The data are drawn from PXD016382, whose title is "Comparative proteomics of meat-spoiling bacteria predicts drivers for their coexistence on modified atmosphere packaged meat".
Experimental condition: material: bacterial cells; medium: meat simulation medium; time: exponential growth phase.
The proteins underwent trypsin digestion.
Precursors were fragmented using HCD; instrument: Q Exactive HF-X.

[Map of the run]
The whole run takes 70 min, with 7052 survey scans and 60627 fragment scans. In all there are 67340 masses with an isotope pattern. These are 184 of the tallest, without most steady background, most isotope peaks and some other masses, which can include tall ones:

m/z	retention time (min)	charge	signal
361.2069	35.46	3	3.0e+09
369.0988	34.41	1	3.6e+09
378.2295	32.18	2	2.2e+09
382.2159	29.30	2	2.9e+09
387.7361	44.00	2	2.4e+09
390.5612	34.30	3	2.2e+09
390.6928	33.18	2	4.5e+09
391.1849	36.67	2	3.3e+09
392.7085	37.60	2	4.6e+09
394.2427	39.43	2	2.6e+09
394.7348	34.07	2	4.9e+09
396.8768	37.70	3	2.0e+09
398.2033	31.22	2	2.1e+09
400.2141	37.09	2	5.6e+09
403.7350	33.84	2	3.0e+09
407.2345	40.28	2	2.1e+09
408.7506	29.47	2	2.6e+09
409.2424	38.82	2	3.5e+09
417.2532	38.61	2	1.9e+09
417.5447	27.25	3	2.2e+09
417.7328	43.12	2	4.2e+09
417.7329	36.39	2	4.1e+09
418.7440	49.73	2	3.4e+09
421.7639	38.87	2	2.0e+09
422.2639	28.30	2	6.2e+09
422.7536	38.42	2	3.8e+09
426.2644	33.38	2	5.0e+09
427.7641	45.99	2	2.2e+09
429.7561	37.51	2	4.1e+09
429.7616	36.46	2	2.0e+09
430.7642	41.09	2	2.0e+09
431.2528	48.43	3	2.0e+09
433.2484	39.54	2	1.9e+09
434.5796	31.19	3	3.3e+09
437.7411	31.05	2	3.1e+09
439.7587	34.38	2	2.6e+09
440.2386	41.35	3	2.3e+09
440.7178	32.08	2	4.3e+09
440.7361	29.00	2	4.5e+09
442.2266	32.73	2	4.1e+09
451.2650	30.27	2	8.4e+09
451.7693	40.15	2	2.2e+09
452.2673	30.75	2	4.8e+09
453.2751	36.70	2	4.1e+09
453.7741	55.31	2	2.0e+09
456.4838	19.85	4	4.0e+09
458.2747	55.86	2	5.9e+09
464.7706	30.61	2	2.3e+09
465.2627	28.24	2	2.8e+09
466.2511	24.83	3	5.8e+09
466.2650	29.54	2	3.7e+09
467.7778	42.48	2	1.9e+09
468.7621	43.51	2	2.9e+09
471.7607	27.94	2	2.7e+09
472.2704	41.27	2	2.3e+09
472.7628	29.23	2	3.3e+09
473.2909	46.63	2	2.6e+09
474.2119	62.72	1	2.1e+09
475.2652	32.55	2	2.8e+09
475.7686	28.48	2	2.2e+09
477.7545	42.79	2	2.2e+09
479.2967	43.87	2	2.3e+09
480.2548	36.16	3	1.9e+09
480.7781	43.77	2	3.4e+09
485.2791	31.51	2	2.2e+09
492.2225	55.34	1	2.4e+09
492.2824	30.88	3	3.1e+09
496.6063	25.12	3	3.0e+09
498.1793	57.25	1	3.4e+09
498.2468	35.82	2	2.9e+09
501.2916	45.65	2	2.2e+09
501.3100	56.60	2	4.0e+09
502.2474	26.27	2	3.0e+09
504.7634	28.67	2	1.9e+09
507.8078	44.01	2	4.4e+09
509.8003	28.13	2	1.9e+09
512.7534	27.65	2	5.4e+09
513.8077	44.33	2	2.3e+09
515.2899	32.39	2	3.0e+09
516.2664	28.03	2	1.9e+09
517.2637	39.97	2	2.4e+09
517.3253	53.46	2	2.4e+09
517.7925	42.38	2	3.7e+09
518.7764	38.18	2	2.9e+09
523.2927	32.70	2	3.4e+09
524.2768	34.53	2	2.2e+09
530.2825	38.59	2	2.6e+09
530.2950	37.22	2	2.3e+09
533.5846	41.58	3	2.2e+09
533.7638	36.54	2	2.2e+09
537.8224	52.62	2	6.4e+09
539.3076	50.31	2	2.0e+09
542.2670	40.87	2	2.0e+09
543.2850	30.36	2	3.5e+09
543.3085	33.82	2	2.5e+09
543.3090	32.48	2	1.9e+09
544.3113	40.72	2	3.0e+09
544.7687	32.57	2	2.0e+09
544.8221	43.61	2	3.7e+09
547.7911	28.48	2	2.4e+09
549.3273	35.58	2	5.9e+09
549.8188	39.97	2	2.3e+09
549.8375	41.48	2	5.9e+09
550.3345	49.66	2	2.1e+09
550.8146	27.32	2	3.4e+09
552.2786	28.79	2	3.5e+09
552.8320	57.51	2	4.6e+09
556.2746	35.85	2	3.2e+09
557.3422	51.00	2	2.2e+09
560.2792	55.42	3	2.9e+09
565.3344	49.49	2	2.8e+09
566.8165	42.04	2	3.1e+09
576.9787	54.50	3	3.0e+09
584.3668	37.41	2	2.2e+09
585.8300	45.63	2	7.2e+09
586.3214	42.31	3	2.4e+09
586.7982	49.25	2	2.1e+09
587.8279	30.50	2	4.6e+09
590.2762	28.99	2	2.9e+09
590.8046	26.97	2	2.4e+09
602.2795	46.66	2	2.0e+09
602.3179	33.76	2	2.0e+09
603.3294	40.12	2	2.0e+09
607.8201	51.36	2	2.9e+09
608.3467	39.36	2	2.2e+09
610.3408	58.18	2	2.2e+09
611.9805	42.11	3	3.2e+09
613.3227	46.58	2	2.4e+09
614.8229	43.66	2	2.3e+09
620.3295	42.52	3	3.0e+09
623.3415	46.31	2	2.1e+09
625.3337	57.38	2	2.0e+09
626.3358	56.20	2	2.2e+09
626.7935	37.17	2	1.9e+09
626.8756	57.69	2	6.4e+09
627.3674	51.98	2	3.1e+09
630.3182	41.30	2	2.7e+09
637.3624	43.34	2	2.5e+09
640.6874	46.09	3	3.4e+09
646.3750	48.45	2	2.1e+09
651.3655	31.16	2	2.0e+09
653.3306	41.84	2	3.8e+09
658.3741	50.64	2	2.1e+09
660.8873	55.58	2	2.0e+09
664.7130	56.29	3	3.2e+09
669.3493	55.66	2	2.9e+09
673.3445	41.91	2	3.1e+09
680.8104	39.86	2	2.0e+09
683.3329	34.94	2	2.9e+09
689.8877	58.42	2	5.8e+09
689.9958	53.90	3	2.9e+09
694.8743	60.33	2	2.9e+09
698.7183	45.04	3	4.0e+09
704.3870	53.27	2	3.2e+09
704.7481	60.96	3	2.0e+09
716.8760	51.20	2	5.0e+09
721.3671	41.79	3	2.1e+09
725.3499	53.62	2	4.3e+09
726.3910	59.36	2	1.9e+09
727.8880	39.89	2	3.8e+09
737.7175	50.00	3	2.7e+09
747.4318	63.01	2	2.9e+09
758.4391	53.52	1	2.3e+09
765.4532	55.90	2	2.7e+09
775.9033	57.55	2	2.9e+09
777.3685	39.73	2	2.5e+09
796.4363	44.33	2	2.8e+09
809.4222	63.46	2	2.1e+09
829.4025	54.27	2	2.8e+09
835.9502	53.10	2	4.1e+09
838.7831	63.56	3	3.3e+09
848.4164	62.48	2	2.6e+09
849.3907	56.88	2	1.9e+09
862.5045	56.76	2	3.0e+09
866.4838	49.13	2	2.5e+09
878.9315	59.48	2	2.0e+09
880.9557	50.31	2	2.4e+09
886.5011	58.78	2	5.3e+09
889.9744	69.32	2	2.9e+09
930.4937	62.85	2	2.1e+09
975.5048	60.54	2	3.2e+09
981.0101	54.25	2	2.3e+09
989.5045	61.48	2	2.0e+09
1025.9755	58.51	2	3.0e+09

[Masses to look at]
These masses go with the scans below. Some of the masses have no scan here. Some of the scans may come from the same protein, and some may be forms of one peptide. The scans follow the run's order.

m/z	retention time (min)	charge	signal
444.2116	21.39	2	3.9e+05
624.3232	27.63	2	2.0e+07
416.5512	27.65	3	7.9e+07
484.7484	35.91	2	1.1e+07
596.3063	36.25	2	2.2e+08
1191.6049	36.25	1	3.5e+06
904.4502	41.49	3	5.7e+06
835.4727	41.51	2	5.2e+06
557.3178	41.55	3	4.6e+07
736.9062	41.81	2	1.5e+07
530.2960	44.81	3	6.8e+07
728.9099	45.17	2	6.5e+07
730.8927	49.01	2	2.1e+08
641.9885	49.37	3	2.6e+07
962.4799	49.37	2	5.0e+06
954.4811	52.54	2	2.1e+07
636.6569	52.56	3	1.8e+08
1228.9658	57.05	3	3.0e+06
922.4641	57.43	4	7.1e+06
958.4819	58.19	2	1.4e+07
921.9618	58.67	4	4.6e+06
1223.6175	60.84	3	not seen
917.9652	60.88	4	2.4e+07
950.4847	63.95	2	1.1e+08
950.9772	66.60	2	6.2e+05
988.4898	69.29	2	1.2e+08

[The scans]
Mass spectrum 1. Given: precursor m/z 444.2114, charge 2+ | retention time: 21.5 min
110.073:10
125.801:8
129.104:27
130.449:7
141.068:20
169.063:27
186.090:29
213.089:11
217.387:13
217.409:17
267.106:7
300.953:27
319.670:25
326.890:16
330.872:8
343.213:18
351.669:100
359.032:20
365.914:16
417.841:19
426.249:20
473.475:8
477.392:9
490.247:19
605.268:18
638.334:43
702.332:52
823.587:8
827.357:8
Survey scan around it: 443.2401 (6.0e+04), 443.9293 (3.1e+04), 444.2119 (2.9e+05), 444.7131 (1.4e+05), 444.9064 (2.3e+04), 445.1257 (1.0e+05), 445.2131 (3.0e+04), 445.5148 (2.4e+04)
Interpretation: ANPDM(ox)PAR - very strong
Peak assignments:
| m/z | ion |
|---|---|
| 169.063 | b2-17 |
| 186.090 | b2 |
| 213.089 | internal-PD |
| 319.670 | y6-64^2+ |
| 343.213 | y3 |
| 351.669 | y6^2+ |
| 426.249 | y4-64 |
| 490.247 | y4 |
| 638.334 | y6-64 |
| 702.332 | y6 |

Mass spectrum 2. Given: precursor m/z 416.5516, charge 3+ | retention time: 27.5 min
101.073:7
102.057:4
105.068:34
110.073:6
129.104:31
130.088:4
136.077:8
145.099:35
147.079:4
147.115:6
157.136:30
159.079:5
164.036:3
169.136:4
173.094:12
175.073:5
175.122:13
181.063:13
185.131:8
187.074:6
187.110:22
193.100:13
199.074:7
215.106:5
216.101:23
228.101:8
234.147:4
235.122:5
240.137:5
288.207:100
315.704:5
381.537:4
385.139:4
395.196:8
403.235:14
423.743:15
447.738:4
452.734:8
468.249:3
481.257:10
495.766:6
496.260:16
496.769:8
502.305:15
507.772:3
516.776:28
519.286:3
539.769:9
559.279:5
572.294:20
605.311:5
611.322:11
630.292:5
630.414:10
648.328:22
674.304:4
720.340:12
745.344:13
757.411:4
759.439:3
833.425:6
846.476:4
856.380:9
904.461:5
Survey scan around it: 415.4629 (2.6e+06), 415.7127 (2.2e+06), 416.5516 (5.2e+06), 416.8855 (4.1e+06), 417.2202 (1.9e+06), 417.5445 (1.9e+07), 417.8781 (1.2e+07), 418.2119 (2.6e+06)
Interpretation: SQADSEKVDIR - very strong
Peak assignments:
| m/z | ion |
|---|---|
| 101.073 | imm(Q) |
| 102.057 | imm(E) |
| 175.122 | y1 |
| 199.074 | b2-17 |
| 216.101 | b2 |
| 288.207 | y2 |
| 315.704 | y5^2+ |
| 385.139 | b4-17 |
| 403.235 | y3 |
| 423.743 | y7^2+ |
| 481.257 | y8^2+ |
| 502.305 | y4 |
| 507.772 | y9-18^2+ |
| 516.776 | y9^2+ |
| 572.294 | y10-17^2+ |
| 759.439 | y6 |
| 846.476 | y7 |
Likely also present: TASSAIDHAYSK, charge 3, m/z 417.54; its peaks: y1 147.115, b2 173.094, y2 234.147, y4 468.249, y5 605.311, y6 720.340, y7 833.425, y8 904.461

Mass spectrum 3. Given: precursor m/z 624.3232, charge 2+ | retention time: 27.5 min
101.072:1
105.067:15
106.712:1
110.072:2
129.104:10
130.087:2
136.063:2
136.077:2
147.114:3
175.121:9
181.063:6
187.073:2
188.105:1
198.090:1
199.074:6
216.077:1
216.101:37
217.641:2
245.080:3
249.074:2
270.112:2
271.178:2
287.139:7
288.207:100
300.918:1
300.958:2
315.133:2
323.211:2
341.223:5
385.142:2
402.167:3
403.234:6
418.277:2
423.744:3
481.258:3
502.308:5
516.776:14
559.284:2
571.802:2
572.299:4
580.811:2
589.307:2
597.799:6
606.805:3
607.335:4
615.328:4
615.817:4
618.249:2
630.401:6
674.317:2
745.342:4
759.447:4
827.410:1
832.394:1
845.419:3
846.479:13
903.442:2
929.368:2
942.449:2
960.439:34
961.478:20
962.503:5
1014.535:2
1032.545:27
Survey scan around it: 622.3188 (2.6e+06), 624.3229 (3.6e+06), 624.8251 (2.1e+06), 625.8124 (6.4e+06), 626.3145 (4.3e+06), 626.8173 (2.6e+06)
Same neutral mass as scan 2, in a different charge state and at about the same time. Shared peaks include that scan's y2, y3, y4, y6, y7, y7^2+, y8^2+ and y9^2+.
Interpretation: SQADSEKVDIR - very strong
Peak assignments:
| m/z | ion |
|---|---|
| 101.072 | imm(Q) |
| 175.121 | y1 |
| 187.073 | internal-AD |
| 188.105 | a2 |
| 198.090 | b2-18 |
| 199.074 | b2-17 |
| 216.101 | b2 |
| 270.112 | b3-17 |
| 271.178 | y2-17 |
| 287.139 | b3 |
| 288.207 | y2 |
| 315.133 | internal-QAD |
| 385.142 | b4-17 |
| 402.167 | b4 |
| 403.234 | y3 |
| 423.744 | y7^2+ |
| 481.258 | y8^2+ |
| 502.308 | y4 |
| 516.776 | y9^2+ |
| 571.802 | y10-18^2+ |
| 572.299 | y10-17^2+ |
| 580.811 | y10^2+ |
| 618.249 | b6 |
| 630.401 | y5 |
| 759.447 | y6 |
| 845.419 | b8 |
| 846.479 | y7 |
| 960.439 | b9 |
| 1014.535 | y9-18 |
| 1032.545 | y9 |

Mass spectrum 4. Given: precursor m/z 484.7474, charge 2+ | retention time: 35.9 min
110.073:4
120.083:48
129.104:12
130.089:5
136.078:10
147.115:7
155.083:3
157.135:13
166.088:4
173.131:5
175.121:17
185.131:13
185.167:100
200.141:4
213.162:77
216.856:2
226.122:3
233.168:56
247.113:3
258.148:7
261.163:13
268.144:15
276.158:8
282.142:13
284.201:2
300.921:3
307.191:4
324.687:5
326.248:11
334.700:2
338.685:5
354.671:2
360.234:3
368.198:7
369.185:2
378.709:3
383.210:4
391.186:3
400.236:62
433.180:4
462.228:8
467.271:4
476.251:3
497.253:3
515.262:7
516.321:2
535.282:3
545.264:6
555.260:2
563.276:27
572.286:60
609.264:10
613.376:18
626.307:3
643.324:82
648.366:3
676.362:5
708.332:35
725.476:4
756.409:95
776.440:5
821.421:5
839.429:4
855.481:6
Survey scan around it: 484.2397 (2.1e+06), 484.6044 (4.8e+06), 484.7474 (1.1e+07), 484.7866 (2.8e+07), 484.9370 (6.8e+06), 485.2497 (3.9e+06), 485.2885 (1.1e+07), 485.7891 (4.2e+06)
Interpretation: FIVM(ox)ADEK - very strong
Peak assignments:
| m/z | ion |
|---|---|
| 120.083 | imm(F) |
| 129.104 | y1-18 |
| 130.089 | y1-17 |
| 147.115 | y1 |
| 233.168 | a2 |
| 258.148 | y2-18 |
| 261.163 | b2 |
| 276.158 | y2 |
| 354.671 | y6^2+ |
| 360.234 | b3 |
| 391.186 | y3 |
| 433.180 | internal-VM(ox)AD |
| 462.228 | y4 |
| 545.264 | y5-64 |
| 609.264 | y5 |
| 708.332 | y6 |
| 821.421 | y7 |
Likely also present: LVIAGDGPAR, charge 2, m/z 484.79; its peaks: y1 175.121, b2 213.162, b3 326.248, y4 400.236, y5 515.262, y6 572.286, y7 643.324, y8 756.409, y9 855.481

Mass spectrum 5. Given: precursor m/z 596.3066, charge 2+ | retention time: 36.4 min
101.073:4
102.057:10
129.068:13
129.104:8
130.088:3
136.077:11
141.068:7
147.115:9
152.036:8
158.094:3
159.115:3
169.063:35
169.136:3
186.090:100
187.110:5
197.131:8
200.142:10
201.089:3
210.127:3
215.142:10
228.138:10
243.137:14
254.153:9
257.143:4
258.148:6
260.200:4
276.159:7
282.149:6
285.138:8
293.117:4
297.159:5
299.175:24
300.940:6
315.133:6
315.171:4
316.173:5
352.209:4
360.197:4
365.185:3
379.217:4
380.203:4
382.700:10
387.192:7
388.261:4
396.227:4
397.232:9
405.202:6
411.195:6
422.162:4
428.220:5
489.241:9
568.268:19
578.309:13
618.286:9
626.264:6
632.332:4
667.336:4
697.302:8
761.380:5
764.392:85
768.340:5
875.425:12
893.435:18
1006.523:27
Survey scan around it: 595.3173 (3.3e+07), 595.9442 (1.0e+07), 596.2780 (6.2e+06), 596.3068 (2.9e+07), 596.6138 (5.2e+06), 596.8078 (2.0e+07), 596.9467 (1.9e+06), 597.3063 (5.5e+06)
Interpretation: GQLEPVYEEK - very strong
Peak assignments:
| m/z | ion |
|---|---|
| 101.073 | imm(Q) |
| 102.057 | imm(E) |
| 129.104 | y1-18 |
| 130.088 | y1-17 |
| 136.077 | imm(Y) |
| 147.115 | y1 |
| 158.094 | a2 |
| 169.063 | b2-17 |
| 169.136 | internal-PV-28 |
| 186.090 | b2 |
| 197.131 | internal-PV |
| 215.142 | internal-LE-28 |
| 243.137 | internal-LE |
| 258.148 | y2-18 |
| 276.159 | y2 |
| 282.149 | b3-17 |
| 293.117 | internal-YE |
| 299.175 | b3 |
| 360.197 | internal-PVY |
| 382.700 | y6^2+ |
| 387.192 | y3-18 |
| 405.202 | y3 |
| 411.195 | b4-17 |
| 422.162 | internal-YEE |
| 428.220 | b4 |
| 489.241 | internal-EPVY |
| 568.268 | y4 |
| 618.286 | internal-PVYEE |
| 667.336 | y5 |
| 764.392 | y6 |
| 875.425 | y7-18 |
| 893.435 | y7 |
| 1006.523 | y8 |
Likely also present: HFPDEAAEQEDEGAIK, charge 3, m/z 595.94; its peaks: y2 260.200, b2 285.138, y4 388.261, b5 626.264, y6 632.332, b6 697.302, y7 761.380, b7 768.340

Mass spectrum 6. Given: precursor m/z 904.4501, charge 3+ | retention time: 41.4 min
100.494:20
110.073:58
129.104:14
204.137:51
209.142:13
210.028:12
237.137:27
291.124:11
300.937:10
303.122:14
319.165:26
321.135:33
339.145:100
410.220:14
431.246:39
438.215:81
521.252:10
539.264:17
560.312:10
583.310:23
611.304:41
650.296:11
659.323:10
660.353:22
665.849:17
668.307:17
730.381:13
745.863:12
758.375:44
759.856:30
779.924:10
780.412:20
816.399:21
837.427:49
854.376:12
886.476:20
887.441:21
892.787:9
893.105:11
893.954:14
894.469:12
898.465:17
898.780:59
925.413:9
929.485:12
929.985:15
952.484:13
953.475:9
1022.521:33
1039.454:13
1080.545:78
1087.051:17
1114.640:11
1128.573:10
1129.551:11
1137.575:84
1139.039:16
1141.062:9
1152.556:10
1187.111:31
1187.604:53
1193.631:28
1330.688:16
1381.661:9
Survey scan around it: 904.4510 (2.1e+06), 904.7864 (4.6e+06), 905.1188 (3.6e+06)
Interpretation: NSHVTEGEAGGITQHIGAYQTQLN(deam)GK - very strong
Peak assignments:
| m/z | ion |
|---|---|
| 110.073 | imm(H) |
| 129.104 | y1-18 |
| 204.137 | y2 |
| 209.142 | internal-HV-28 |
| 237.137 | internal-HV |
| 319.165 | y3 |
| 321.135 | b3-18 |
| 339.145 | b3 |
| 410.220 | a4 |
| 438.215 | b4 |
| 521.252 | b5-18 |
| 539.264 | b5 |
| 560.312 | y5 |
| 650.296 | b6-18 |
| 665.849 | y12^2+ |
| 668.307 | b6 |
| 759.856 | b15^2+ |
| 780.412 | y14^2+ |
| 816.399 | b16^2+ |
| 837.427 | y24^3+ |
| 854.376 | b8 |
| 898.780 | precursor-17^3+ |
| 925.413 | b9 |
| 929.485 | y18^2+ |
| 929.985 | y18^2+ isotope |
| 952.484 | y8 |
| 1022.521 | y20^2+ |
| 1039.454 | b11 |
| 1080.545 | y10 |
| 1087.051 | y21^2+ |
| 1128.573 | y22-18^2+ |
| 1137.575 | y22^2+ |
| 1187.111 | y23^2+ |
| 1187.604 | y23^2+ isotope |
| 1193.631 | y11 |
| 1330.688 | y12 |
| 1381.661 | b14 |

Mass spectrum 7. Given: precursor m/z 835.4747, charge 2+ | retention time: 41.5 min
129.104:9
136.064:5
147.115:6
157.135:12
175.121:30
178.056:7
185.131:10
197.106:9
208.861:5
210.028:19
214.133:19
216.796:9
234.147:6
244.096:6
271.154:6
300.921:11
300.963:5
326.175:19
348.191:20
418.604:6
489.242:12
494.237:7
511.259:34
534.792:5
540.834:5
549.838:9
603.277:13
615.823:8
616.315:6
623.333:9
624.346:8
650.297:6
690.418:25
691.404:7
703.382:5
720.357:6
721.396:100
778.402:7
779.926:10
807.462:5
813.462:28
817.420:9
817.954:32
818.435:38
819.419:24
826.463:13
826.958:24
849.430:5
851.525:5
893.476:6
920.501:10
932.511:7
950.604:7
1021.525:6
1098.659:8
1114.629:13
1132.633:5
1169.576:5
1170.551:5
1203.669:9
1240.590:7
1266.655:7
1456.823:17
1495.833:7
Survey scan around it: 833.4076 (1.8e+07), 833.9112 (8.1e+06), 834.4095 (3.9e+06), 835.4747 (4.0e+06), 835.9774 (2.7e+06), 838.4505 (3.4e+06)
Interpretation: GRGPVATVLVQQGTMR - very strong
Peak assignments:
| m/z | ion |
|---|---|
| 175.121 | y1 |
| 197.106 | b2-17 |
| 214.133 | b2 |
| 271.154 | b3 |
| 691.404 | y13-18^2+ |
| 720.357 | y6 |
| 819.419 | y7 |
| 826.463 | precursor-18^2+ |
| 826.958 | precursor-17^2+ |
| 851.525 | b9 |
| 932.511 | y8 |
| 950.604 | b10 |
| 1114.629 | y10-18 |
| 1132.633 | y10 |
| 1203.669 | y11 |
| 1456.823 | y14 |
| 1495.833 | b15 |

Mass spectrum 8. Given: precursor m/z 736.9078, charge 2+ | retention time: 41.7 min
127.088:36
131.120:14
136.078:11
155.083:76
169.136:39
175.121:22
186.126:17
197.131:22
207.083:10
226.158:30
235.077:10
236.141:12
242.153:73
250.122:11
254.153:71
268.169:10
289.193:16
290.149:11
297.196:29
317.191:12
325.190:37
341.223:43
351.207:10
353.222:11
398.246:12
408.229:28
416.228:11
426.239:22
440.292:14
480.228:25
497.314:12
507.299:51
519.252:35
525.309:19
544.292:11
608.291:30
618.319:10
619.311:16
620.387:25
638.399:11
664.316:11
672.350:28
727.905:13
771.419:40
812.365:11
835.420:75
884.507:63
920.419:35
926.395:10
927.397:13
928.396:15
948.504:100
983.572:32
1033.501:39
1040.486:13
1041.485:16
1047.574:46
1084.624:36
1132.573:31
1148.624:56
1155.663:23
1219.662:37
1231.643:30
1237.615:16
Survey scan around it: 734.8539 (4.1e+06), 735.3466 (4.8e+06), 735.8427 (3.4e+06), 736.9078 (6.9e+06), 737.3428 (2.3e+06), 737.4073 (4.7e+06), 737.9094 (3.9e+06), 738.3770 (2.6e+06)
Interpretation: GPVATVLVQQGTM(ox)R - very strong
Peak assignments:
| m/z | ion |
|---|---|
| 127.088 | a2 |
| 155.083 | b2 |
| 169.136 | internal-PV-28 |
| 175.121 | y1 |
| 197.131 | internal-PV |
| 226.158 | a3 |
| 236.141 | b3-18 |
| 254.153 | b3 |
| 268.169 | internal-PVA |
| 297.196 | a4 |
| 325.190 | b4 |
| 398.246 | a5 |
| 408.229 | b5-18 |
| 416.228 | y4-64 |
| 426.239 | b5 |
| 480.228 | y4 |
| 497.314 | a6 |
| 507.299 | b6-18 |
| 525.309 | b6 |
| 544.292 | y5-64 |
| 608.291 | y5 |
| 620.387 | b7-18 |
| 638.399 | b7 |
| 672.350 | y6-64 |
| 727.905 | precursor-18^2+ |
| 771.419 | y7-64 |
| 835.420 | y7 |
| 884.507 | y8-64 |
| 948.504 | y8 |
| 983.572 | y9-64 |
| 1047.574 | y9 |
| 1084.624 | y10-64 |
| 1148.624 | y10 |
| 1155.663 | y11-64 |
| 1219.662 | y11 |
Likely also present: LQVVINTTQADDR, charge 2, m/z 736.90; its peaks: b2 242.153, y2 290.149, b3 341.223, b4 440.292, y8 920.419, y9 1033.501, y10 1132.573, y11 1231.643

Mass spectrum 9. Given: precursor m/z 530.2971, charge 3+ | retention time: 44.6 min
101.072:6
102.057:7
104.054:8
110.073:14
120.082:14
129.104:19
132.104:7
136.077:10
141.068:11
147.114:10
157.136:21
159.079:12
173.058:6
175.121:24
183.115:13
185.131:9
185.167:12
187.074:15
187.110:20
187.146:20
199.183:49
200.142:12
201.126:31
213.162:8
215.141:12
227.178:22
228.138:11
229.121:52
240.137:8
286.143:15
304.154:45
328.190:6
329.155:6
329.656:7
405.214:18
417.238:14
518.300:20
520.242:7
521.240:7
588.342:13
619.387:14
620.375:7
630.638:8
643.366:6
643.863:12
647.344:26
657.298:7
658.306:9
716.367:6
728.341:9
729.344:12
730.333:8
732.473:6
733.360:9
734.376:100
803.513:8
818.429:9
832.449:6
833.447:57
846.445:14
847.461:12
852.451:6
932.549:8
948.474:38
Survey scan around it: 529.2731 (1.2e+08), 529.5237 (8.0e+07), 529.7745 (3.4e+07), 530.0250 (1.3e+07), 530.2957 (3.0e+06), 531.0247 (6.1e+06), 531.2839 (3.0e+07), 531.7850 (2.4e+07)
Interpretation: ADVQGSVEALSGSLKK - strong
Peak assignments:
| m/z | ion |
|---|---|
| 101.072 | imm(Q) |
| 102.057 | imm(E) |
| 129.104 | y1-18 |
| 147.114 | y1 |
| 159.079 | a2 |
| 187.074 | b2 |
| 286.143 | b3 |
| 588.342 | y12^2+ |
| 619.387 | y6 |
| 643.366 | y13-18^2+ |
| 643.863 | y13-17^2+ |
| 732.473 | y7 |
| 803.513 | y8 |
| 932.549 | y9 |
Likely also present: LDVSELTER, charge 2, m/z 531.29; its peaks: y1 175.121, b2 229.121, b3 328.190, y3 405.214, y4 518.300, y5 647.344, y6 734.376, y7 833.447, y8 948.474

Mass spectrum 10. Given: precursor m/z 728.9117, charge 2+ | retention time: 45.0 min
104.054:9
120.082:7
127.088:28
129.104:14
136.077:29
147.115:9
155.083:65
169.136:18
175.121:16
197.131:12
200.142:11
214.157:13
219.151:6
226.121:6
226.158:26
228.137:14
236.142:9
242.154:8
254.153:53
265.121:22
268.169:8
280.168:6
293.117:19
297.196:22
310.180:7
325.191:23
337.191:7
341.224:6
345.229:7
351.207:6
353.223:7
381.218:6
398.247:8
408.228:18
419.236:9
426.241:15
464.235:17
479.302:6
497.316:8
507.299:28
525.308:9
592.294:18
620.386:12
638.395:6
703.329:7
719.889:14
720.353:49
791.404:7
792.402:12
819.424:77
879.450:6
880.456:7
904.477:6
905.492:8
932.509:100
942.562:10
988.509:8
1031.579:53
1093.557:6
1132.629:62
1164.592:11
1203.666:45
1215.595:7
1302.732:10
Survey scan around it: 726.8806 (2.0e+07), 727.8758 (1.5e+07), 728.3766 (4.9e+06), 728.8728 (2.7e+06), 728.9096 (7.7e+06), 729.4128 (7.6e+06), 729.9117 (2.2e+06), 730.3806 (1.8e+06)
Against scan 8, this peptide measures about 15.99 Da lighter. Recurring here: that scan's b2, b3, b4, b5, b6, b7 and y1. Shifted by that mass: scan 8's y4 to 464.235, y5 to 592.294, y7 to 819.424, y8 to 932.509, y9 to 1031.579.
Interpretation: GPVATVLVQQGTMR - very strong
Peak assignments:
| m/z | ion |
|---|---|
| 104.054 | imm(M) |
| 127.088 | a2 |
| 155.083 | b2 |
| 169.136 | internal-PV-28 |
| 175.121 | y1 |
| 197.131 | internal-PV |
| 200.142 | internal-VQ-28 |
| 226.158 | a3 |
| 228.137 | internal-VQ |
| 236.142 | b3-18 |
| 254.153 | b3 |
| 268.169 | internal-PVA |
| 297.196 | a4 |
| 325.191 | b4 |
| 341.224 | internal-LVQ |
| 398.247 | a5 |
| 408.228 | b5-18 |
| 426.241 | b5 |
| 464.235 | y4 |
| 497.316 | a6 |
| 507.299 | b6-18 |
| 525.308 | b6 |
| 592.294 | y5 |
| 620.386 | b7-18 |
| 638.395 | b7 |
| 703.329 | y6-17 |
| 720.353 | y6 |
| 819.424 | y7 |
| 932.509 | y8 |
| 1031.579 | y9 |
| 1132.629 | y10 |
| 1203.666 | y11 |
| 1302.732 | y12 |

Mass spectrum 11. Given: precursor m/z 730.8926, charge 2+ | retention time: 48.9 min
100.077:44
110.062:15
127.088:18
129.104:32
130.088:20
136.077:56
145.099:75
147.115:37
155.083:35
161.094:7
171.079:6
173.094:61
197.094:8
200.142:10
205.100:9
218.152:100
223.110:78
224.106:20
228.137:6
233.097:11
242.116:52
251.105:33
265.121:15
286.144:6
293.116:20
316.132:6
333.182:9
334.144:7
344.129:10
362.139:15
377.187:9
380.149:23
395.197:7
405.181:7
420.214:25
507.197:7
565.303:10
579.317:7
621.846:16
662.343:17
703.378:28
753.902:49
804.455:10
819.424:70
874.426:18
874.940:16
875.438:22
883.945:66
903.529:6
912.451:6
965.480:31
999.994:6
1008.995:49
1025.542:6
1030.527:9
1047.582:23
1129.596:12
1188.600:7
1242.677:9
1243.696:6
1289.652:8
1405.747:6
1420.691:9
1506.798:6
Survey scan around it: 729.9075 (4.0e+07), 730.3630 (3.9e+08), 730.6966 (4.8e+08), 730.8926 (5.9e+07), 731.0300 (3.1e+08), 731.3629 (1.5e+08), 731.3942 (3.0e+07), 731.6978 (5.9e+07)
Against scan 9, this peptide measures about 128.10 Da lighter. The peaks in common include that scan's b3 and y1. Moved by the same mass: scan 9's y9 to 804.455 (y8 here).
Interpretation: ADVQGSVEALSGSLK - strong
Peak assignments:
| m/z | ion |
|---|---|
| 129.104 | y1-18 |
| 130.088 | y1-17 |
| 147.115 | y1 |
| 286.144 | b3 |
| 579.317 | y12-18^2+ |
| 804.455 | y8 |
| 903.529 | y9 |
| 1047.582 | y11 |
Likely also present: ATSYEMTYIVRPDLESDAK, charge 3, m/z 730.36; its peaks: b2 173.094, y2 218.152, y3 333.182, y4 420.214, y6 662.343, y8 874.426, y9 1030.527, y10 1129.596, y11 1242.677, y12 1405.747, y13 1506.798

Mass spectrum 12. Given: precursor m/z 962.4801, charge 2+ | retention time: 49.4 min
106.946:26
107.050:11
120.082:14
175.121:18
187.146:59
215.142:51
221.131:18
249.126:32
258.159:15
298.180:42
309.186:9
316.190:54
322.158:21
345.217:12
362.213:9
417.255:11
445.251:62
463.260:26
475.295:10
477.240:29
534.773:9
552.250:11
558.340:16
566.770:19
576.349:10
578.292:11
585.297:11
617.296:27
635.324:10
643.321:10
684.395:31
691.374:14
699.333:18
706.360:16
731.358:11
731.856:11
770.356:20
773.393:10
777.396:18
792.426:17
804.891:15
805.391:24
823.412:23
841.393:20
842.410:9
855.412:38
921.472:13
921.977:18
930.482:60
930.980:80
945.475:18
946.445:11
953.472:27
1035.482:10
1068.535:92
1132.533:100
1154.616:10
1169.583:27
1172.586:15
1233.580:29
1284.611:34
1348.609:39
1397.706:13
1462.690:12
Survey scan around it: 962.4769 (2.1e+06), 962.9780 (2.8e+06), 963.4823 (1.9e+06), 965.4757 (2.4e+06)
Interpretation: TITFLDTPGHAAFTEM(ox)R - very strong
Peak assignments:
| m/z | ion |
|---|---|
| 120.082 | imm(F) |
| 175.121 | y1 |
| 187.146 | a2 |
| 215.142 | b2 |
| 221.131 | internal-TF-28 |
| 249.126 | internal-TF |
| 258.159 | y2-64 |
| 298.180 | b3-18 |
| 316.190 | b3 |
| 322.158 | y2 |
| 362.213 | internal-ITF |
| 445.251 | b4-18 |
| 463.260 | b4 |
| 475.295 | internal-ITFL |
| 477.240 | internal-TFLD |
| 534.773 | y10-64^2+ |
| 552.250 | y4 |
| 558.340 | b5-18 |
| 566.770 | y10^2+ |
| 576.349 | b5 |
| 585.297 | y11-64^2+ |
| 617.296 | y11^2+ |
| 635.324 | y5-64 |
| 691.374 | b6 |
| 706.360 | y6-64 |
| 731.358 | y13^2+ |
| 731.856 | y13^2+ isotope |
| 770.356 | y6 |
| 777.396 | y7-64 |
| 792.426 | b7 |
| 804.891 | y14^2+ |
| 805.391 | y14^2+ isotope |
| 823.412 | y15-64^2+ |
| 841.393 | y7 |
| 855.412 | y15^2+ |
| 930.482 | precursor-64^2+ |
| 930.980 | precursor-64^2+ isotope |
| 953.472 | precursor-18^2+ |
| 1035.482 | y9 |
| 1068.535 | y10-64 |
| 1132.533 | y10 |
| 1169.583 | y11-64 |
| 1233.580 | y11 |
| 1284.611 | y12-64 |
| 1348.609 | y12 |

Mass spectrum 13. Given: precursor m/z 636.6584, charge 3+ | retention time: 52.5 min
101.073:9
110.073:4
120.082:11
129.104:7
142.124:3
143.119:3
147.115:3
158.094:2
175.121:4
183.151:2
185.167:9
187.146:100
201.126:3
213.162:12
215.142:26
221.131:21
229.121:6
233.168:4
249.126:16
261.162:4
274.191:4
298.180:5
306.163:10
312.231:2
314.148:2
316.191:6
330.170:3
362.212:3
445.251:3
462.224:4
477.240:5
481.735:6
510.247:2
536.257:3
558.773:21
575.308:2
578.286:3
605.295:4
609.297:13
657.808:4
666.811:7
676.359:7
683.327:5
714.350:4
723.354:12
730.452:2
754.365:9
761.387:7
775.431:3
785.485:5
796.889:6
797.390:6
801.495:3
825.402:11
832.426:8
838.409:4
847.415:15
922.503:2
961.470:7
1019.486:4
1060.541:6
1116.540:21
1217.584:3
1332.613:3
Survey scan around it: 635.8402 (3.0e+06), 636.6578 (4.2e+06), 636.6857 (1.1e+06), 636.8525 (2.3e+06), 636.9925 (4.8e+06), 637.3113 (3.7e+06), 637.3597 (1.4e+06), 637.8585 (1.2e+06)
Compared with scan 12, the neutral mass is about 15.99 Da lighter. Shared peaks include that scan's b2, b3 and y1. Moved by the same mass: scan 12's y2 to 306.163, y4 to 536.257, y6 to 754.365, y7 to 825.402, y9 to 1019.486.
Interpretation: TITFLDTPGHAAFTEMR - very strong
Peak assignments:
| m/z | ion |
|---|---|
| 110.073 | imm(H) |
| 120.082 | imm(F) |
| 158.094 | y1-17 |
| 175.121 | y1 |
| 187.146 | a2 |
| 201.126 | internal-LD-28 |
| 215.142 | b2 |
| 221.131 | internal-TF-28 |
| 229.121 | internal-LD |
| 233.168 | internal-FL-28 |
| 249.126 | internal-TF |
| 261.162 | internal-FL |
| 298.180 | b3-18 |
| 306.163 | y2 |
| 316.191 | b3 |
| 330.170 | internal-LDT |
| 362.212 | internal-ITF |
| 445.251 | b4-18 |
| 477.240 | internal-TFLD |
| 481.735 | y8^2+ |
| 510.247 | y9^2+ |
| 536.257 | y4 |
| 558.773 | y10^2+ |
| 609.297 | y11^2+ |
| 657.808 | y12-18^2+ |
| 666.811 | y12^2+ |
| 683.327 | y5 |
| 714.350 | y13-18^2+ |
| 723.354 | y13^2+ |
| 754.365 | y6 |
| 796.889 | y14^2+ |
| 797.390 | y14^2+ isotope |
| 825.402 | y7 |
| 838.409 | y15-18^2+ |
| 847.415 | y15^2+ |
| 1019.486 | y9 |
| 1116.540 | y10 |
| 1217.584 | y11 |
| 1332.613 | y12 |

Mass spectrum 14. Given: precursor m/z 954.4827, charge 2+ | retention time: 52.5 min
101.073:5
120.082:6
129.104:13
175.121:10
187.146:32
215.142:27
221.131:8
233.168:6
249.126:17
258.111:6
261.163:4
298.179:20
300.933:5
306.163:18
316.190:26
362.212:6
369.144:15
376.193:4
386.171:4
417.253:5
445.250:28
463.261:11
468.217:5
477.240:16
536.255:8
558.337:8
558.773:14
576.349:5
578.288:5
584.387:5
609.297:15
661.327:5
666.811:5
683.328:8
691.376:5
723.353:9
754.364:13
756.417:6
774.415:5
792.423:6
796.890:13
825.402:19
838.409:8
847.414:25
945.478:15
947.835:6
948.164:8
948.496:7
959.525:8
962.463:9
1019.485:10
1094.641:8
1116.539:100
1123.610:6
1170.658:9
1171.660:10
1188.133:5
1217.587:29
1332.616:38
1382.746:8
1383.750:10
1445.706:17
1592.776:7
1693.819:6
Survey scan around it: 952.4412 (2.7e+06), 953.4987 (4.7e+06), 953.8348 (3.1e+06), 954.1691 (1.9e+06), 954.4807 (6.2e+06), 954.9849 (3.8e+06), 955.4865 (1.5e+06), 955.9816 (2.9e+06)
Same neutral mass as scan 13, at another charge and at about the same time. The peaks in common include scan 13's y10^2+, y11, y11^2+, y12, y12^2+, y13^2+, y14^2+ and y15^2+.
Interpretation: TITFLDTPGHAAFTEMR - very strong
Peak assignments:
| m/z | ion |
|---|---|
| 120.082 | imm(F) |
| 175.121 | y1 |
| 187.146 | a2 |
| 215.142 | b2 |
| 221.131 | internal-TF-28 |
| 233.168 | internal-FL-28 |
| 249.126 | internal-TF |
| 261.163 | internal-FL |
| 298.179 | b3-18 |
| 306.163 | y2 |
| 316.190 | b3 |
| 362.212 | internal-ITF |
| 376.193 | internal-FLD |
| 445.250 | b4-18 |
| 463.261 | b4 |
| 477.240 | internal-TFLD |
| 536.255 | y4 |
| 558.337 | b5-18 |
| 558.773 | y10^2+ |
| 576.349 | b5 |
| 609.297 | y11^2+ |
| 666.811 | y12^2+ |
| 683.328 | y5 |
| 691.376 | b6 |
| 723.353 | y13^2+ |
| 754.364 | y6 |
| 774.415 | b7-18 |
| 792.423 | b7 |
| 796.890 | y14^2+ |
| 825.402 | y7 |
| 838.409 | y15-18^2+ |
| 847.414 | y15^2+ |
| 945.478 | precursor-18^2+ |
| 962.463 | y8 |
| 1019.485 | y9 |
| 1116.539 | y10 |
| 1217.587 | y11 |
| 1332.616 | y12 |
| 1445.706 | y13 |
| 1592.776 | y14 |
| 1693.819 | y15 |

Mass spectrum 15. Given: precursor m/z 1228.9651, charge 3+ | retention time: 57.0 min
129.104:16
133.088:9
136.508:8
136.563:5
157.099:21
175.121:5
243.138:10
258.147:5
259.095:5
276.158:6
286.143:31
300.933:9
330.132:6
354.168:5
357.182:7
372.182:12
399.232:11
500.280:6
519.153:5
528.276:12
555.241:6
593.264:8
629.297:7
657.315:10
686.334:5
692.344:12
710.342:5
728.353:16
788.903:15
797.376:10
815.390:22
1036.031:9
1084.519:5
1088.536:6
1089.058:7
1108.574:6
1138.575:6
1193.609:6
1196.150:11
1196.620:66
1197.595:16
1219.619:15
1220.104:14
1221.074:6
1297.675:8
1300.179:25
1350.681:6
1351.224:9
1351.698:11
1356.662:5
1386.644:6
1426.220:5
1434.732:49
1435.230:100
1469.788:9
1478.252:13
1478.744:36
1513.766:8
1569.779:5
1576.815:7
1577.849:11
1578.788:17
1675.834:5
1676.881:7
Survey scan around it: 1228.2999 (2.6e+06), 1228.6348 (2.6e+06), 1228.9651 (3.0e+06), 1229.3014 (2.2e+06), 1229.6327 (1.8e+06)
Interpretation: GVELEEASPATPVQVTGLNDVPQAGDRFIVMADEK isolated at M+2 - strong
Peak assignments:
| m/z | ion |
|---|---|
| 129.104 | a2 |
| 157.099 | b2 |
| 258.147 | a3 |
| 276.158 | y2 |
| 286.143 | b3 |
| 330.132 | internal-EEA |
| 354.168 | internal-ELE-18 |
| 357.182 | internal-SPAT |
| 372.182 | internal-ELE |
| 399.232 | b4 |
| 528.276 | b5 |
| 593.264 | y5 |
| 657.315 | b6 |
| 692.344 | y6 |
| 710.342 | b7-18 |
| 728.353 | b7 |
| 788.903 | y14^2+ |
| 797.376 | b8-18 |
| 815.390 | b8 |
| 1084.519 | b11 |
| 1088.536 | y20^2+ |
| 1108.574 | y9 |
| 1193.609 | y22-17^2+ |
| 1300.179 | y24^2+ |
| 1350.681 | y25^2+ |
| 1351.698 | y12 |
| 1426.220 | y27-17^2+ |
| 1434.732 | y27^2+ |
| 1435.230 | y27^2+ isotope |
| 1478.252 | y28^2+ |
| 1478.744 | y28^2+ isotope |
| 1513.766 | y29^2+ |
| 1569.779 | y30-17^2+ |
| 1576.815 | y14 |
| 1675.834 | y15 |

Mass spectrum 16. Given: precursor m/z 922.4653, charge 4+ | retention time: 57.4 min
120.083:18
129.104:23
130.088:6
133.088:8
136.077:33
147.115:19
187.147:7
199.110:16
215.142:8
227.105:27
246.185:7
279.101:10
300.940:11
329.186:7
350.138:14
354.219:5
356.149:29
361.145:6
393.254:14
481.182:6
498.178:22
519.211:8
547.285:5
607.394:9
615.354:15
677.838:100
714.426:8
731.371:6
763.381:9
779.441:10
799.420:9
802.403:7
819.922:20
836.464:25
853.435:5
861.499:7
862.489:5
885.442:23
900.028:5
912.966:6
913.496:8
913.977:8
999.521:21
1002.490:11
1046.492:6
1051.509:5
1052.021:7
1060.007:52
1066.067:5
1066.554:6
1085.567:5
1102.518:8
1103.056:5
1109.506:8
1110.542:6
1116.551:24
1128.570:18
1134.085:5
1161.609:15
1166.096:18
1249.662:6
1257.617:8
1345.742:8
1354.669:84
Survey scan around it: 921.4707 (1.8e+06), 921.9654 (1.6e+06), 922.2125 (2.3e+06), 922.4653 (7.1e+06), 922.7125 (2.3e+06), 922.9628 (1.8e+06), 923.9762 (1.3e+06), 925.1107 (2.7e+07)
Interpretation: IDKPGAKPDDVM(ox)NQLMAYDLVPEEYGGDTIFVK isolated at M+2 - moderate; IDKP(ox)GAKPDDVMNQLMAYDLVPEEYGGDTIFVK isolated at M+2 - very weak
Peak assignments under the best match:
| m/z | ion |
|---|---|
| 120.083 | imm(F) |
| 129.104 | y1-18 |
| 130.088 | y1-17 |
| 136.077 | imm(Y) |
| 147.115 | y1 |
| 187.147 | internal-TI-28 |
| 199.110 | internal-PE-28 |
| 215.142 | internal-TI |
| 227.105 | internal-PE |
| 246.185 | y2 |
| 279.101 | internal-YD |
| 350.138 | internal-AYD |
| 354.219 | internal-KPGA |
| 356.149 | internal-PEE |
| 393.254 | y3 |
| 481.182 | internal-MAYD |
| 519.211 | internal-PEEY |
| 607.394 | y5 |
| 677.838 | y12^2+ |
| 763.381 | b14^2+ |
| 779.441 | y7 |
| 819.922 | b15^2+ |
| 836.464 | y8 |
| 885.442 | b16^2+ |
| 999.521 | y9 |
| 1002.490 | b18^2+ |
| 1060.007 | b19^2+ |
| 1116.551 | b20^2+ |
| 1128.570 | y10 |
| 1166.096 | b21^2+ |
| 1257.617 | y11 |
| 1354.669 | y12 |

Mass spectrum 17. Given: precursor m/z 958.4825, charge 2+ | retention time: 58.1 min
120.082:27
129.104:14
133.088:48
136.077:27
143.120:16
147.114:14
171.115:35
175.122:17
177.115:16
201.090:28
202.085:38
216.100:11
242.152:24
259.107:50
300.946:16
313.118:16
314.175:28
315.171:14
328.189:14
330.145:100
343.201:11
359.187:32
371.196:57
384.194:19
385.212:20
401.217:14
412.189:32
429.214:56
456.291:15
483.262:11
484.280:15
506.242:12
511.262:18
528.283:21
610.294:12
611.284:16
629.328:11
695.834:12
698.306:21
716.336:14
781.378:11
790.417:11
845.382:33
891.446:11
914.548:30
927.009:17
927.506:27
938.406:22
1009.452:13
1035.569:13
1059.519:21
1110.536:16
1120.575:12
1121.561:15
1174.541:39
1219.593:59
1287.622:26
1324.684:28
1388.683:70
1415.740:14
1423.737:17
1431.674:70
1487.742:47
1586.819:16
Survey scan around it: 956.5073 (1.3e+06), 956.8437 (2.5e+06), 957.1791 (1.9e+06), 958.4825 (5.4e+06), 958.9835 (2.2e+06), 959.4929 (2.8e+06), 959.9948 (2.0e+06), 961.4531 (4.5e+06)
Interpretation: NSGAVVTLDTLFSTM(ox)SEK - very strong
Peak assignments:
| m/z | ion |
|---|---|
| 120.082 | imm(F) |
| 129.104 | y1-18 |
| 147.114 | y1 |
| 202.085 | b2 |
| 216.100 | internal-SGA |
| 259.107 | b3 |
| 313.118 | b4-17 |
| 315.171 | internal-SGAV |
| 330.145 | b4 |
| 401.217 | a5 |
| 412.189 | b5-17 |
| 429.214 | b5 |
| 511.262 | b6-17 |
| 528.283 | b6 |
| 611.284 | y5 |
| 629.328 | b7 |
| 698.306 | y6 |
| 781.378 | y7-64 |
| 845.382 | y7 |
| 1059.519 | y9 |
| 1110.536 | y10-64 |
| 1174.541 | y10 |
| 1287.622 | y11 |
| 1324.684 | y12-64 |
| 1388.683 | y12 |
| 1423.737 | y13-64 |
| 1487.742 | y13 |
| 1586.819 | y14 |

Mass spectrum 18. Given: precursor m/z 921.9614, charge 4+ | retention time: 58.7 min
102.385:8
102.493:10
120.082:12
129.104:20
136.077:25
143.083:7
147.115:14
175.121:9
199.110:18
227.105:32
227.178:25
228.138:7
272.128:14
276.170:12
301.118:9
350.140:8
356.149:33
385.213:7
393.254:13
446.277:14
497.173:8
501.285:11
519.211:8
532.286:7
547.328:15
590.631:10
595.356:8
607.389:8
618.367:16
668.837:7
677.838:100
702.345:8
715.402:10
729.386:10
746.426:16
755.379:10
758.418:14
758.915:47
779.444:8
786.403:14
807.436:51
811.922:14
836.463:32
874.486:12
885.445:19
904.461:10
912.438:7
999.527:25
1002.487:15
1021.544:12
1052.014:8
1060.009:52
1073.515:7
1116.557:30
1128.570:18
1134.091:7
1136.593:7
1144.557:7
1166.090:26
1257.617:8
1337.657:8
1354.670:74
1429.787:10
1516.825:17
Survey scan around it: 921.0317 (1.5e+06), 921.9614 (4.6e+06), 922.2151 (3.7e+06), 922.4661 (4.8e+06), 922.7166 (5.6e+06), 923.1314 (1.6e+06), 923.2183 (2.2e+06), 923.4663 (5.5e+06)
Interpretation: IDKPGAKPDDVMNQLM(ox)AYDLVPEEYGGDTIFVK - very strong
Peak assignments:
| m/z | ion |
|---|---|
| 120.082 | imm(F) |
| 129.104 | y1-18 |
| 136.077 | imm(Y) |
| 147.115 | y1 |
| 199.110 | internal-PE-28 |
| 227.105 | internal-PE |
| 350.140 | internal-AYD |
| 356.149 | internal-PEE |
| 393.254 | y3 |
| 497.173 | internal-M(ox)AYD |
| 590.631 | b16^3+ |
| 607.389 | y5 |
| 668.837 | y12-18^2+ |
| 677.838 | y12^2+ |
| 755.379 | b14^2+ |
| 779.444 | y7 |
| 811.922 | b15^2+ |
| 836.463 | y8 |
| 885.445 | b16^2+ |
| 999.527 | y9 |
| 1002.487 | b18^2+ |
| 1060.009 | b19^2+ |
| 1116.557 | b20^2+ |
| 1128.570 | y10 |
| 1166.090 | b21^2+ |
| 1257.617 | y11 |
| 1354.670 | y12 |

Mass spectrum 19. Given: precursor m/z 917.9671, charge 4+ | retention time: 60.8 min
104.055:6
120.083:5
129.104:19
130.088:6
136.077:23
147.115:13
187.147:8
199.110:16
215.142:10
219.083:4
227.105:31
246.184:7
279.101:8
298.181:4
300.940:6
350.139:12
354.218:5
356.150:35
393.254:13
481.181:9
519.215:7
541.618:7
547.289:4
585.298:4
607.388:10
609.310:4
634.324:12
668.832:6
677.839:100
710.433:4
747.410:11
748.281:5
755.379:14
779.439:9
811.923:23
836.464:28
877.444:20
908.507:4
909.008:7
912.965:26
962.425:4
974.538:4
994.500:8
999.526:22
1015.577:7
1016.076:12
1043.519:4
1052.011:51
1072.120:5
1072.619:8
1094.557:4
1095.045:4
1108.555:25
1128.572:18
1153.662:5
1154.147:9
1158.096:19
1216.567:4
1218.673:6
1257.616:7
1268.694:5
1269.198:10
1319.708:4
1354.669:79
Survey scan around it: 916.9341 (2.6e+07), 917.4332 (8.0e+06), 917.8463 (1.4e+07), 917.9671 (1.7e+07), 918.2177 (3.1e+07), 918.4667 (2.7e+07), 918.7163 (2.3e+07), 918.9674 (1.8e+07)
Against scan 18, the neutral mass is about 15.98 Da lighter. The peaks in common include that scan's y5, y7, y8, y9, y10, y11, y12 and y12^2+. Moved by the same mass, divided by the ion's charge: scan 18's b16^2+ to 877.444, b16^3+ to 585.298, b18^2+ to 994.500, b19^2+ to 1052.011, b20^2+ to 1108.555.
Interpretation: IDKPGAKPDDVMNQLMAYDLVPEEYGGDTIFVK - very strong
Peak assignments:
| m/z | ion |
|---|---|
| 104.055 | imm(M) |
| 120.083 | imm(F) |
| 129.104 | y1-18 |
| 130.088 | y1-17 |
| 136.077 | imm(Y) |
| 147.115 | y1 |
| 187.147 | internal-TI-28 |
| 199.110 | internal-PE-28 |
| 215.142 | internal-TI |
| 227.105 | internal-PE |
| 246.184 | y2 |
| 279.101 | internal-YD |
| 350.139 | internal-AYD |
| 354.218 | internal-KPGA |
| 356.150 | internal-PEE |
| 393.254 | y3 |
| 481.181 | internal-MAYD |
| 519.215 | internal-PEEY |
| 541.618 | b15^3+ |
| 585.298 | b16^3+ |
| 607.388 | y5 |
| 634.324 | b12^2+ |
| 668.832 | y12-18^2+ |
| 677.839 | y12^2+ |
| 710.433 | b7 |
| 755.379 | b14^2+ |
| 779.439 | y7 |
| 811.923 | b15^2+ |
| 836.464 | y8 |
| 877.444 | b16^2+ |
| 912.965 | b17^2+ |
| 994.500 | b18^2+ |
| 999.526 | y9 |
| 1052.011 | b19^2+ |
| 1108.555 | b20^2+ |
| 1128.572 | y10 |
| 1158.096 | b21^2+ |
| 1257.616 | y11 |
| 1354.669 | y12 |

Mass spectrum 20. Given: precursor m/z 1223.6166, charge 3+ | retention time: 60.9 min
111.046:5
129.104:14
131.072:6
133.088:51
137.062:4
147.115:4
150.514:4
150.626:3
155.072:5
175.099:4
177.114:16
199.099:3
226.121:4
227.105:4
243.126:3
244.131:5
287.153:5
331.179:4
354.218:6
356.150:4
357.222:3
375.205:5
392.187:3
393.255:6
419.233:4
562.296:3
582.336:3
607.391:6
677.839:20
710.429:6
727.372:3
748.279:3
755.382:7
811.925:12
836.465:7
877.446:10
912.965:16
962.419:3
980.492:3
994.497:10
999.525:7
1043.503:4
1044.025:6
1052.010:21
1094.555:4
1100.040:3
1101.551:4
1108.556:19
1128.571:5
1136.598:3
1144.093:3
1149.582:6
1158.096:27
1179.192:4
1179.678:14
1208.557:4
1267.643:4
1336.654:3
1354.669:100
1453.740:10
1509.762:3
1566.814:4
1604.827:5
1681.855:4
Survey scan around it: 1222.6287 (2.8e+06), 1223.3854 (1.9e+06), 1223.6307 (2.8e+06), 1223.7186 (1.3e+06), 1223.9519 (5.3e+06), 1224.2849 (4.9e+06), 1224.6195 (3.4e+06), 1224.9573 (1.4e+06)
Same neutral mass as scan 19, in a different charge state and at about the same time. The peaks in common include scan 19's y1, y3, y5, y8, y9, y10, y12 and y12^2+.
Interpretation: IDKPGAKPDDVMNQLMAYDLVPEEYGGDTIFVK - very strong
Peak assignments:
| m/z | ion |
|---|---|
| 129.104 | y1-18 |
| 147.115 | y1 |
| 226.121 | internal-PGA |
| 227.105 | internal-PE |
| 244.131 | internal-DK |
| 354.218 | internal-KPGA |
| 356.150 | internal-PEE |
| 357.222 | b3 |
| 392.187 | internal-YDL |
| 393.255 | y3 |
| 582.336 | b6 |
| 607.391 | y5 |
| 677.839 | y12^2+ |
| 710.429 | b7 |
| 727.372 | y13^2+ |
| 755.382 | b14^2+ |
| 811.925 | b15^2+ |
| 836.465 | y8 |
| 877.446 | b16^2+ |
| 912.965 | b17^2+ |
| 994.497 | b18^2+ |
| 999.525 | y9 |
| 1043.503 | b19-17^2+ |
| 1052.010 | b19^2+ |
| 1100.040 | b20-17^2+ |
| 1108.556 | b20^2+ |
| 1128.571 | y10 |
| 1136.598 | b11 |
| 1149.582 | b21-17^2+ |
| 1158.096 | b21^2+ |
| 1267.643 | b12 |
| 1336.654 | y12-18 |
| 1354.669 | y12 |
| 1453.740 | y13 |
| 1509.762 | b14 |
| 1566.814 | y14 |
| 1604.827 | b15-18 |
| 1681.855 | y15 |

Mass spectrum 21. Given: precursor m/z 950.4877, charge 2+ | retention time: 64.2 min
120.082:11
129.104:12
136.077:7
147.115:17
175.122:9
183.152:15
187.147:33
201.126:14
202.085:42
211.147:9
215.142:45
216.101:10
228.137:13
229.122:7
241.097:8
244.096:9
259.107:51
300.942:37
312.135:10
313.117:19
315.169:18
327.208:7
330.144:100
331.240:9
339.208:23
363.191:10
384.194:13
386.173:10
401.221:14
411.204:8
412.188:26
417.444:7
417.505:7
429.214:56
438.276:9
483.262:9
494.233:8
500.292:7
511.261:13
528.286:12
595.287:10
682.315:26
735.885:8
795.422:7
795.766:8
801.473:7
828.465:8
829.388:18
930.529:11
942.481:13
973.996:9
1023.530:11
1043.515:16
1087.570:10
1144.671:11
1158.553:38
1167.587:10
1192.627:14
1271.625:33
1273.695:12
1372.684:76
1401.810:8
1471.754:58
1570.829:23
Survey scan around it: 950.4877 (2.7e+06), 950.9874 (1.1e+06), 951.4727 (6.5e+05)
Compared with scan 17, the neutral mass is about 15.99 Da lighter. Recurring here: that scan's b2, b3, b4, b5, b6 and y1. Moved by the same mass: that scan's y5 to 595.287, y6 to 682.315, y7 to 829.388, y9 to 1043.515, y10 to 1158.553.
Interpretation: NSGAVVTLDTLFSTMSEK - very strong
Peak assignments:
| m/z | ion |
|---|---|
| 120.082 | imm(F) |
| 129.104 | y1-18 |
| 147.115 | y1 |
| 187.147 | internal-TL-28 |
| 201.126 | internal-VT |
| 202.085 | b2 |
| 215.142 | internal-TL |
| 216.101 | internal-SGA |
| 228.137 | internal-GAV |
| 229.122 | internal-LD |
| 241.097 | b3-18 |
| 259.107 | b3 |
| 312.135 | b4-18 |
| 313.117 | b4-17 |
| 315.169 | internal-SGAV |
| 327.208 | internal-GAVV |
| 330.144 | b4 |
| 363.191 | y3 |
| 401.221 | a5 |
| 411.204 | b5-18 |
| 412.188 | b5-17 |
| 429.214 | b5 |
| 494.233 | y4 |
| 500.292 | a6 |
| 511.261 | b6-17 |
| 528.286 | b6 |
| 595.287 | y5 |
| 682.315 | y6 |
| 829.388 | y7 |
| 1043.515 | y9 |
| 1158.553 | y10 |
| 1271.625 | y11 |
| 1372.684 | y12 |
| 1471.754 | y13 |
| 1570.829 | y14 |

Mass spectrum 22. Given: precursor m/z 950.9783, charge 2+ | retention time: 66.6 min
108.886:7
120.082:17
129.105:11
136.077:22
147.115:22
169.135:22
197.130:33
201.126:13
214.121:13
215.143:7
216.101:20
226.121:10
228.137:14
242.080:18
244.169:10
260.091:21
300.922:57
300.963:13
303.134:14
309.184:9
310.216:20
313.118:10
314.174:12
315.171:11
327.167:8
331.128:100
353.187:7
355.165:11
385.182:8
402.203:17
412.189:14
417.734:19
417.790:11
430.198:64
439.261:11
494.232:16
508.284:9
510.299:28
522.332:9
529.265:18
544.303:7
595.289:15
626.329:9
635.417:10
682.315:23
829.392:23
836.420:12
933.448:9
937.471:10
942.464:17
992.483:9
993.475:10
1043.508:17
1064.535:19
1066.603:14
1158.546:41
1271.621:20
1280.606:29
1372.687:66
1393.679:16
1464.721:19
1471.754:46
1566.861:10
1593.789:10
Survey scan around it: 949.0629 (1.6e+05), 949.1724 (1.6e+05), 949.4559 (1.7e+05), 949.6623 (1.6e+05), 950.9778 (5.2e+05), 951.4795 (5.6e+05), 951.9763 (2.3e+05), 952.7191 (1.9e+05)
Compared with scan 21, this peptide measures about 0.98 Da heavier. The peaks in common include that scan's y5, y6, y7, y9, y10, y11, y12 and y13. Shifted by that mass: that scan's b3 to 260.091, b4 to 331.128, b5 to 430.198, b6 to 529.265.
Interpretation: N(deam)SGAVVTLDTLFSTMSEK - very strong
Peak assignments:
| m/z | ion |
|---|---|
| 120.082 | imm(F) |
| 129.105 | y1-18 |
| 147.115 | y1 |
| 197.130 | internal-TL-18 |
| 201.126 | internal-VT |
| 215.143 | internal-TL |
| 216.101 | internal-SGA |
| 228.137 | internal-GAV |
| 242.080 | b3-18 |
| 260.091 | b3 |
| 303.134 | a4 |
| 313.118 | b4-18 |
| 315.171 | internal-SGAV |
| 331.128 | b4 |
| 402.203 | a5 |
| 412.189 | b5-18 |
| 430.198 | b5 |
| 494.232 | y4 |
| 529.265 | b6 |
| 595.289 | y5 |
| 682.315 | y6 |
| 829.392 | y7 |
| 942.464 | y8 |
| 1043.508 | y9 |
| 1158.546 | y10 |
| 1271.621 | y11 |
| 1372.687 | y12 |
| 1471.754 | y13 |

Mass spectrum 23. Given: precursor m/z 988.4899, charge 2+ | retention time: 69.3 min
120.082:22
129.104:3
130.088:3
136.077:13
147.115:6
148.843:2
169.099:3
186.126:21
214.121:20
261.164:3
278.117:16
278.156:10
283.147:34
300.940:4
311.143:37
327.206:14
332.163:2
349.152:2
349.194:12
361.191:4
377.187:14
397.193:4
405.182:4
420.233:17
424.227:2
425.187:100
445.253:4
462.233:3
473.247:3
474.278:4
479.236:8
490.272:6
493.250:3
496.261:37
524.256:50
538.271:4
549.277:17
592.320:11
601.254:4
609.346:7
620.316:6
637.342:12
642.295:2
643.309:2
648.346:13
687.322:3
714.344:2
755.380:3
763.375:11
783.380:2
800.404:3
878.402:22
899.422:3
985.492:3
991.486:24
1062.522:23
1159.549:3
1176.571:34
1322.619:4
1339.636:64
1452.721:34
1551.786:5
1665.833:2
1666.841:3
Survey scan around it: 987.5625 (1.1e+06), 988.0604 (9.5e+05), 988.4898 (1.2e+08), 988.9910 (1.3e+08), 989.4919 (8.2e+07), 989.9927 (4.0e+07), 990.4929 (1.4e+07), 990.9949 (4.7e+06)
Interpretation: FYNVIYNAIDDVEAAMK - very strong
Peak assignments:
| m/z | ion |
|---|---|
| 120.082 | imm(F) |
| 129.104 | y1-18 |
| 130.088 | y1-17 |
| 136.077 | imm(Y) |
| 147.115 | y1 |
| 186.126 | internal-NV-28 |
| 214.121 | internal-NV |
| 278.117 | internal-YN |
| 278.156 | y2 |
| 283.147 | a2 |
| 311.143 | b2 |
| 327.206 | internal-NVI |
| 349.152 | internal-YNA |
| 349.194 | y3 |
| 377.187 | internal-YNV |
| 397.193 | a3 |
| 420.233 | y4 |
| 425.187 | b3 |
| 490.272 | internal-YNVI |
| 496.261 | a4 |
| 524.256 | b4 |
| 549.277 | y5 |
| 609.346 | a5 |
| 620.316 | b5-17 |
| 637.342 | b5 |
| 648.346 | y6 |
| 763.375 | y7 |
| 783.380 | b6-17 |
| 800.404 | b6 |
| 878.402 | y8 |
| 985.492 | b8 |
| 991.486 | y9 |
| 1062.522 | y10 |
| 1159.549 | y11-17 |
| 1176.571 | y11 |
| 1322.619 | y12-17 |
| 1339.636 | y12 |
| 1452.721 | y13 |
| 1551.786 | y14 |
| 1665.833 | y15 |
| 1666.841 | y15 isotope |

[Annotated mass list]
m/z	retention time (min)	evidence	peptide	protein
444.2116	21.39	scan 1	ANPDM(ox)PAR	infB
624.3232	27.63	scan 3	SQADSEKVDIR	infB
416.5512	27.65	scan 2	SQADSEKVDIR	infB
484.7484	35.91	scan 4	FIVM(ox)ADEK	infB
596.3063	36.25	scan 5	GQLEPVYEEK	infB
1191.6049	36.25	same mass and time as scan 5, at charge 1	GQLEPVYEEK	infB
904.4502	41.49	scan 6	NSHVTEGEAGGITQHIGAYQTQLN(deam)GK	infB
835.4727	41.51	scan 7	GRGPVATVLVQQGTMR	infB
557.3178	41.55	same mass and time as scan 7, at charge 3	GRGPVATVLVQQGTMR	infB
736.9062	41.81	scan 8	GPVATVLVQQGTM(ox)R	infB
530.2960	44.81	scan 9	ADVQGSVEALSGSLKK	infB
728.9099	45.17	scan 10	GPVATVLVQQGTMR	infB
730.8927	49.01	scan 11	ADVQGSVEALSGSLK	infB
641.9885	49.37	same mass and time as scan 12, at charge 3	TITFLDTPGHAAFTEM(ox)R	infB
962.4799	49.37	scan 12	TITFLDTPGHAAFTEM(ox)R	infB
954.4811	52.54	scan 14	TITFLDTPGHAAFTEMR	infB
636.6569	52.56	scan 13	TITFLDTPGHAAFTEMR	infB
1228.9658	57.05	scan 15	GVELEEASPATPVQVTGLNDVPQAGDRFIVMADEK isolated at M+2	infB
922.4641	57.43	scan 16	IDKPGAKPDDVM(ox)NQLMAYDLVPEEYGGDTIFVK isolated at M+2 (site uncertain)	infB
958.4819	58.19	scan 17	NSGAVVTLDTLFSTM(ox)SEK	infB
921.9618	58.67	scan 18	IDKPGAKPDDVMNQLM(ox)AYDLVPEEYGGDTIFVK	infB
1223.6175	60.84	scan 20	IDKPGAKPDDVMNQLMAYDLVPEEYGGDTIFVK	infB
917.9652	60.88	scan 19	IDKPGAKPDDVMNQLMAYDLVPEEYGGDTIFVK	infB
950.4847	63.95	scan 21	NSGAVVTLDTLFSTMSEK	infB
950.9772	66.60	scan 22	N(deam)SGAVVTLDTLFSTMSEK	infB
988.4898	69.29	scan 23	FYNVIYNAIDDVEAAMK	infB

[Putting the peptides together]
- Scans 1, 2, 3, 4, 5, 6, 7, 8, 9, 10, 11, 12, 13, 14, 15, 16, 17, 18, 19, 20, 21, 22 and 23: 14 peptides of Translation initiation factor IF-2 (infB, A0AB35FX10). These scans cover residues 361-403, 448-480, 507-514, 525-540, 562-596, 615-632, 643-658 and 704-741 of its 836 residues.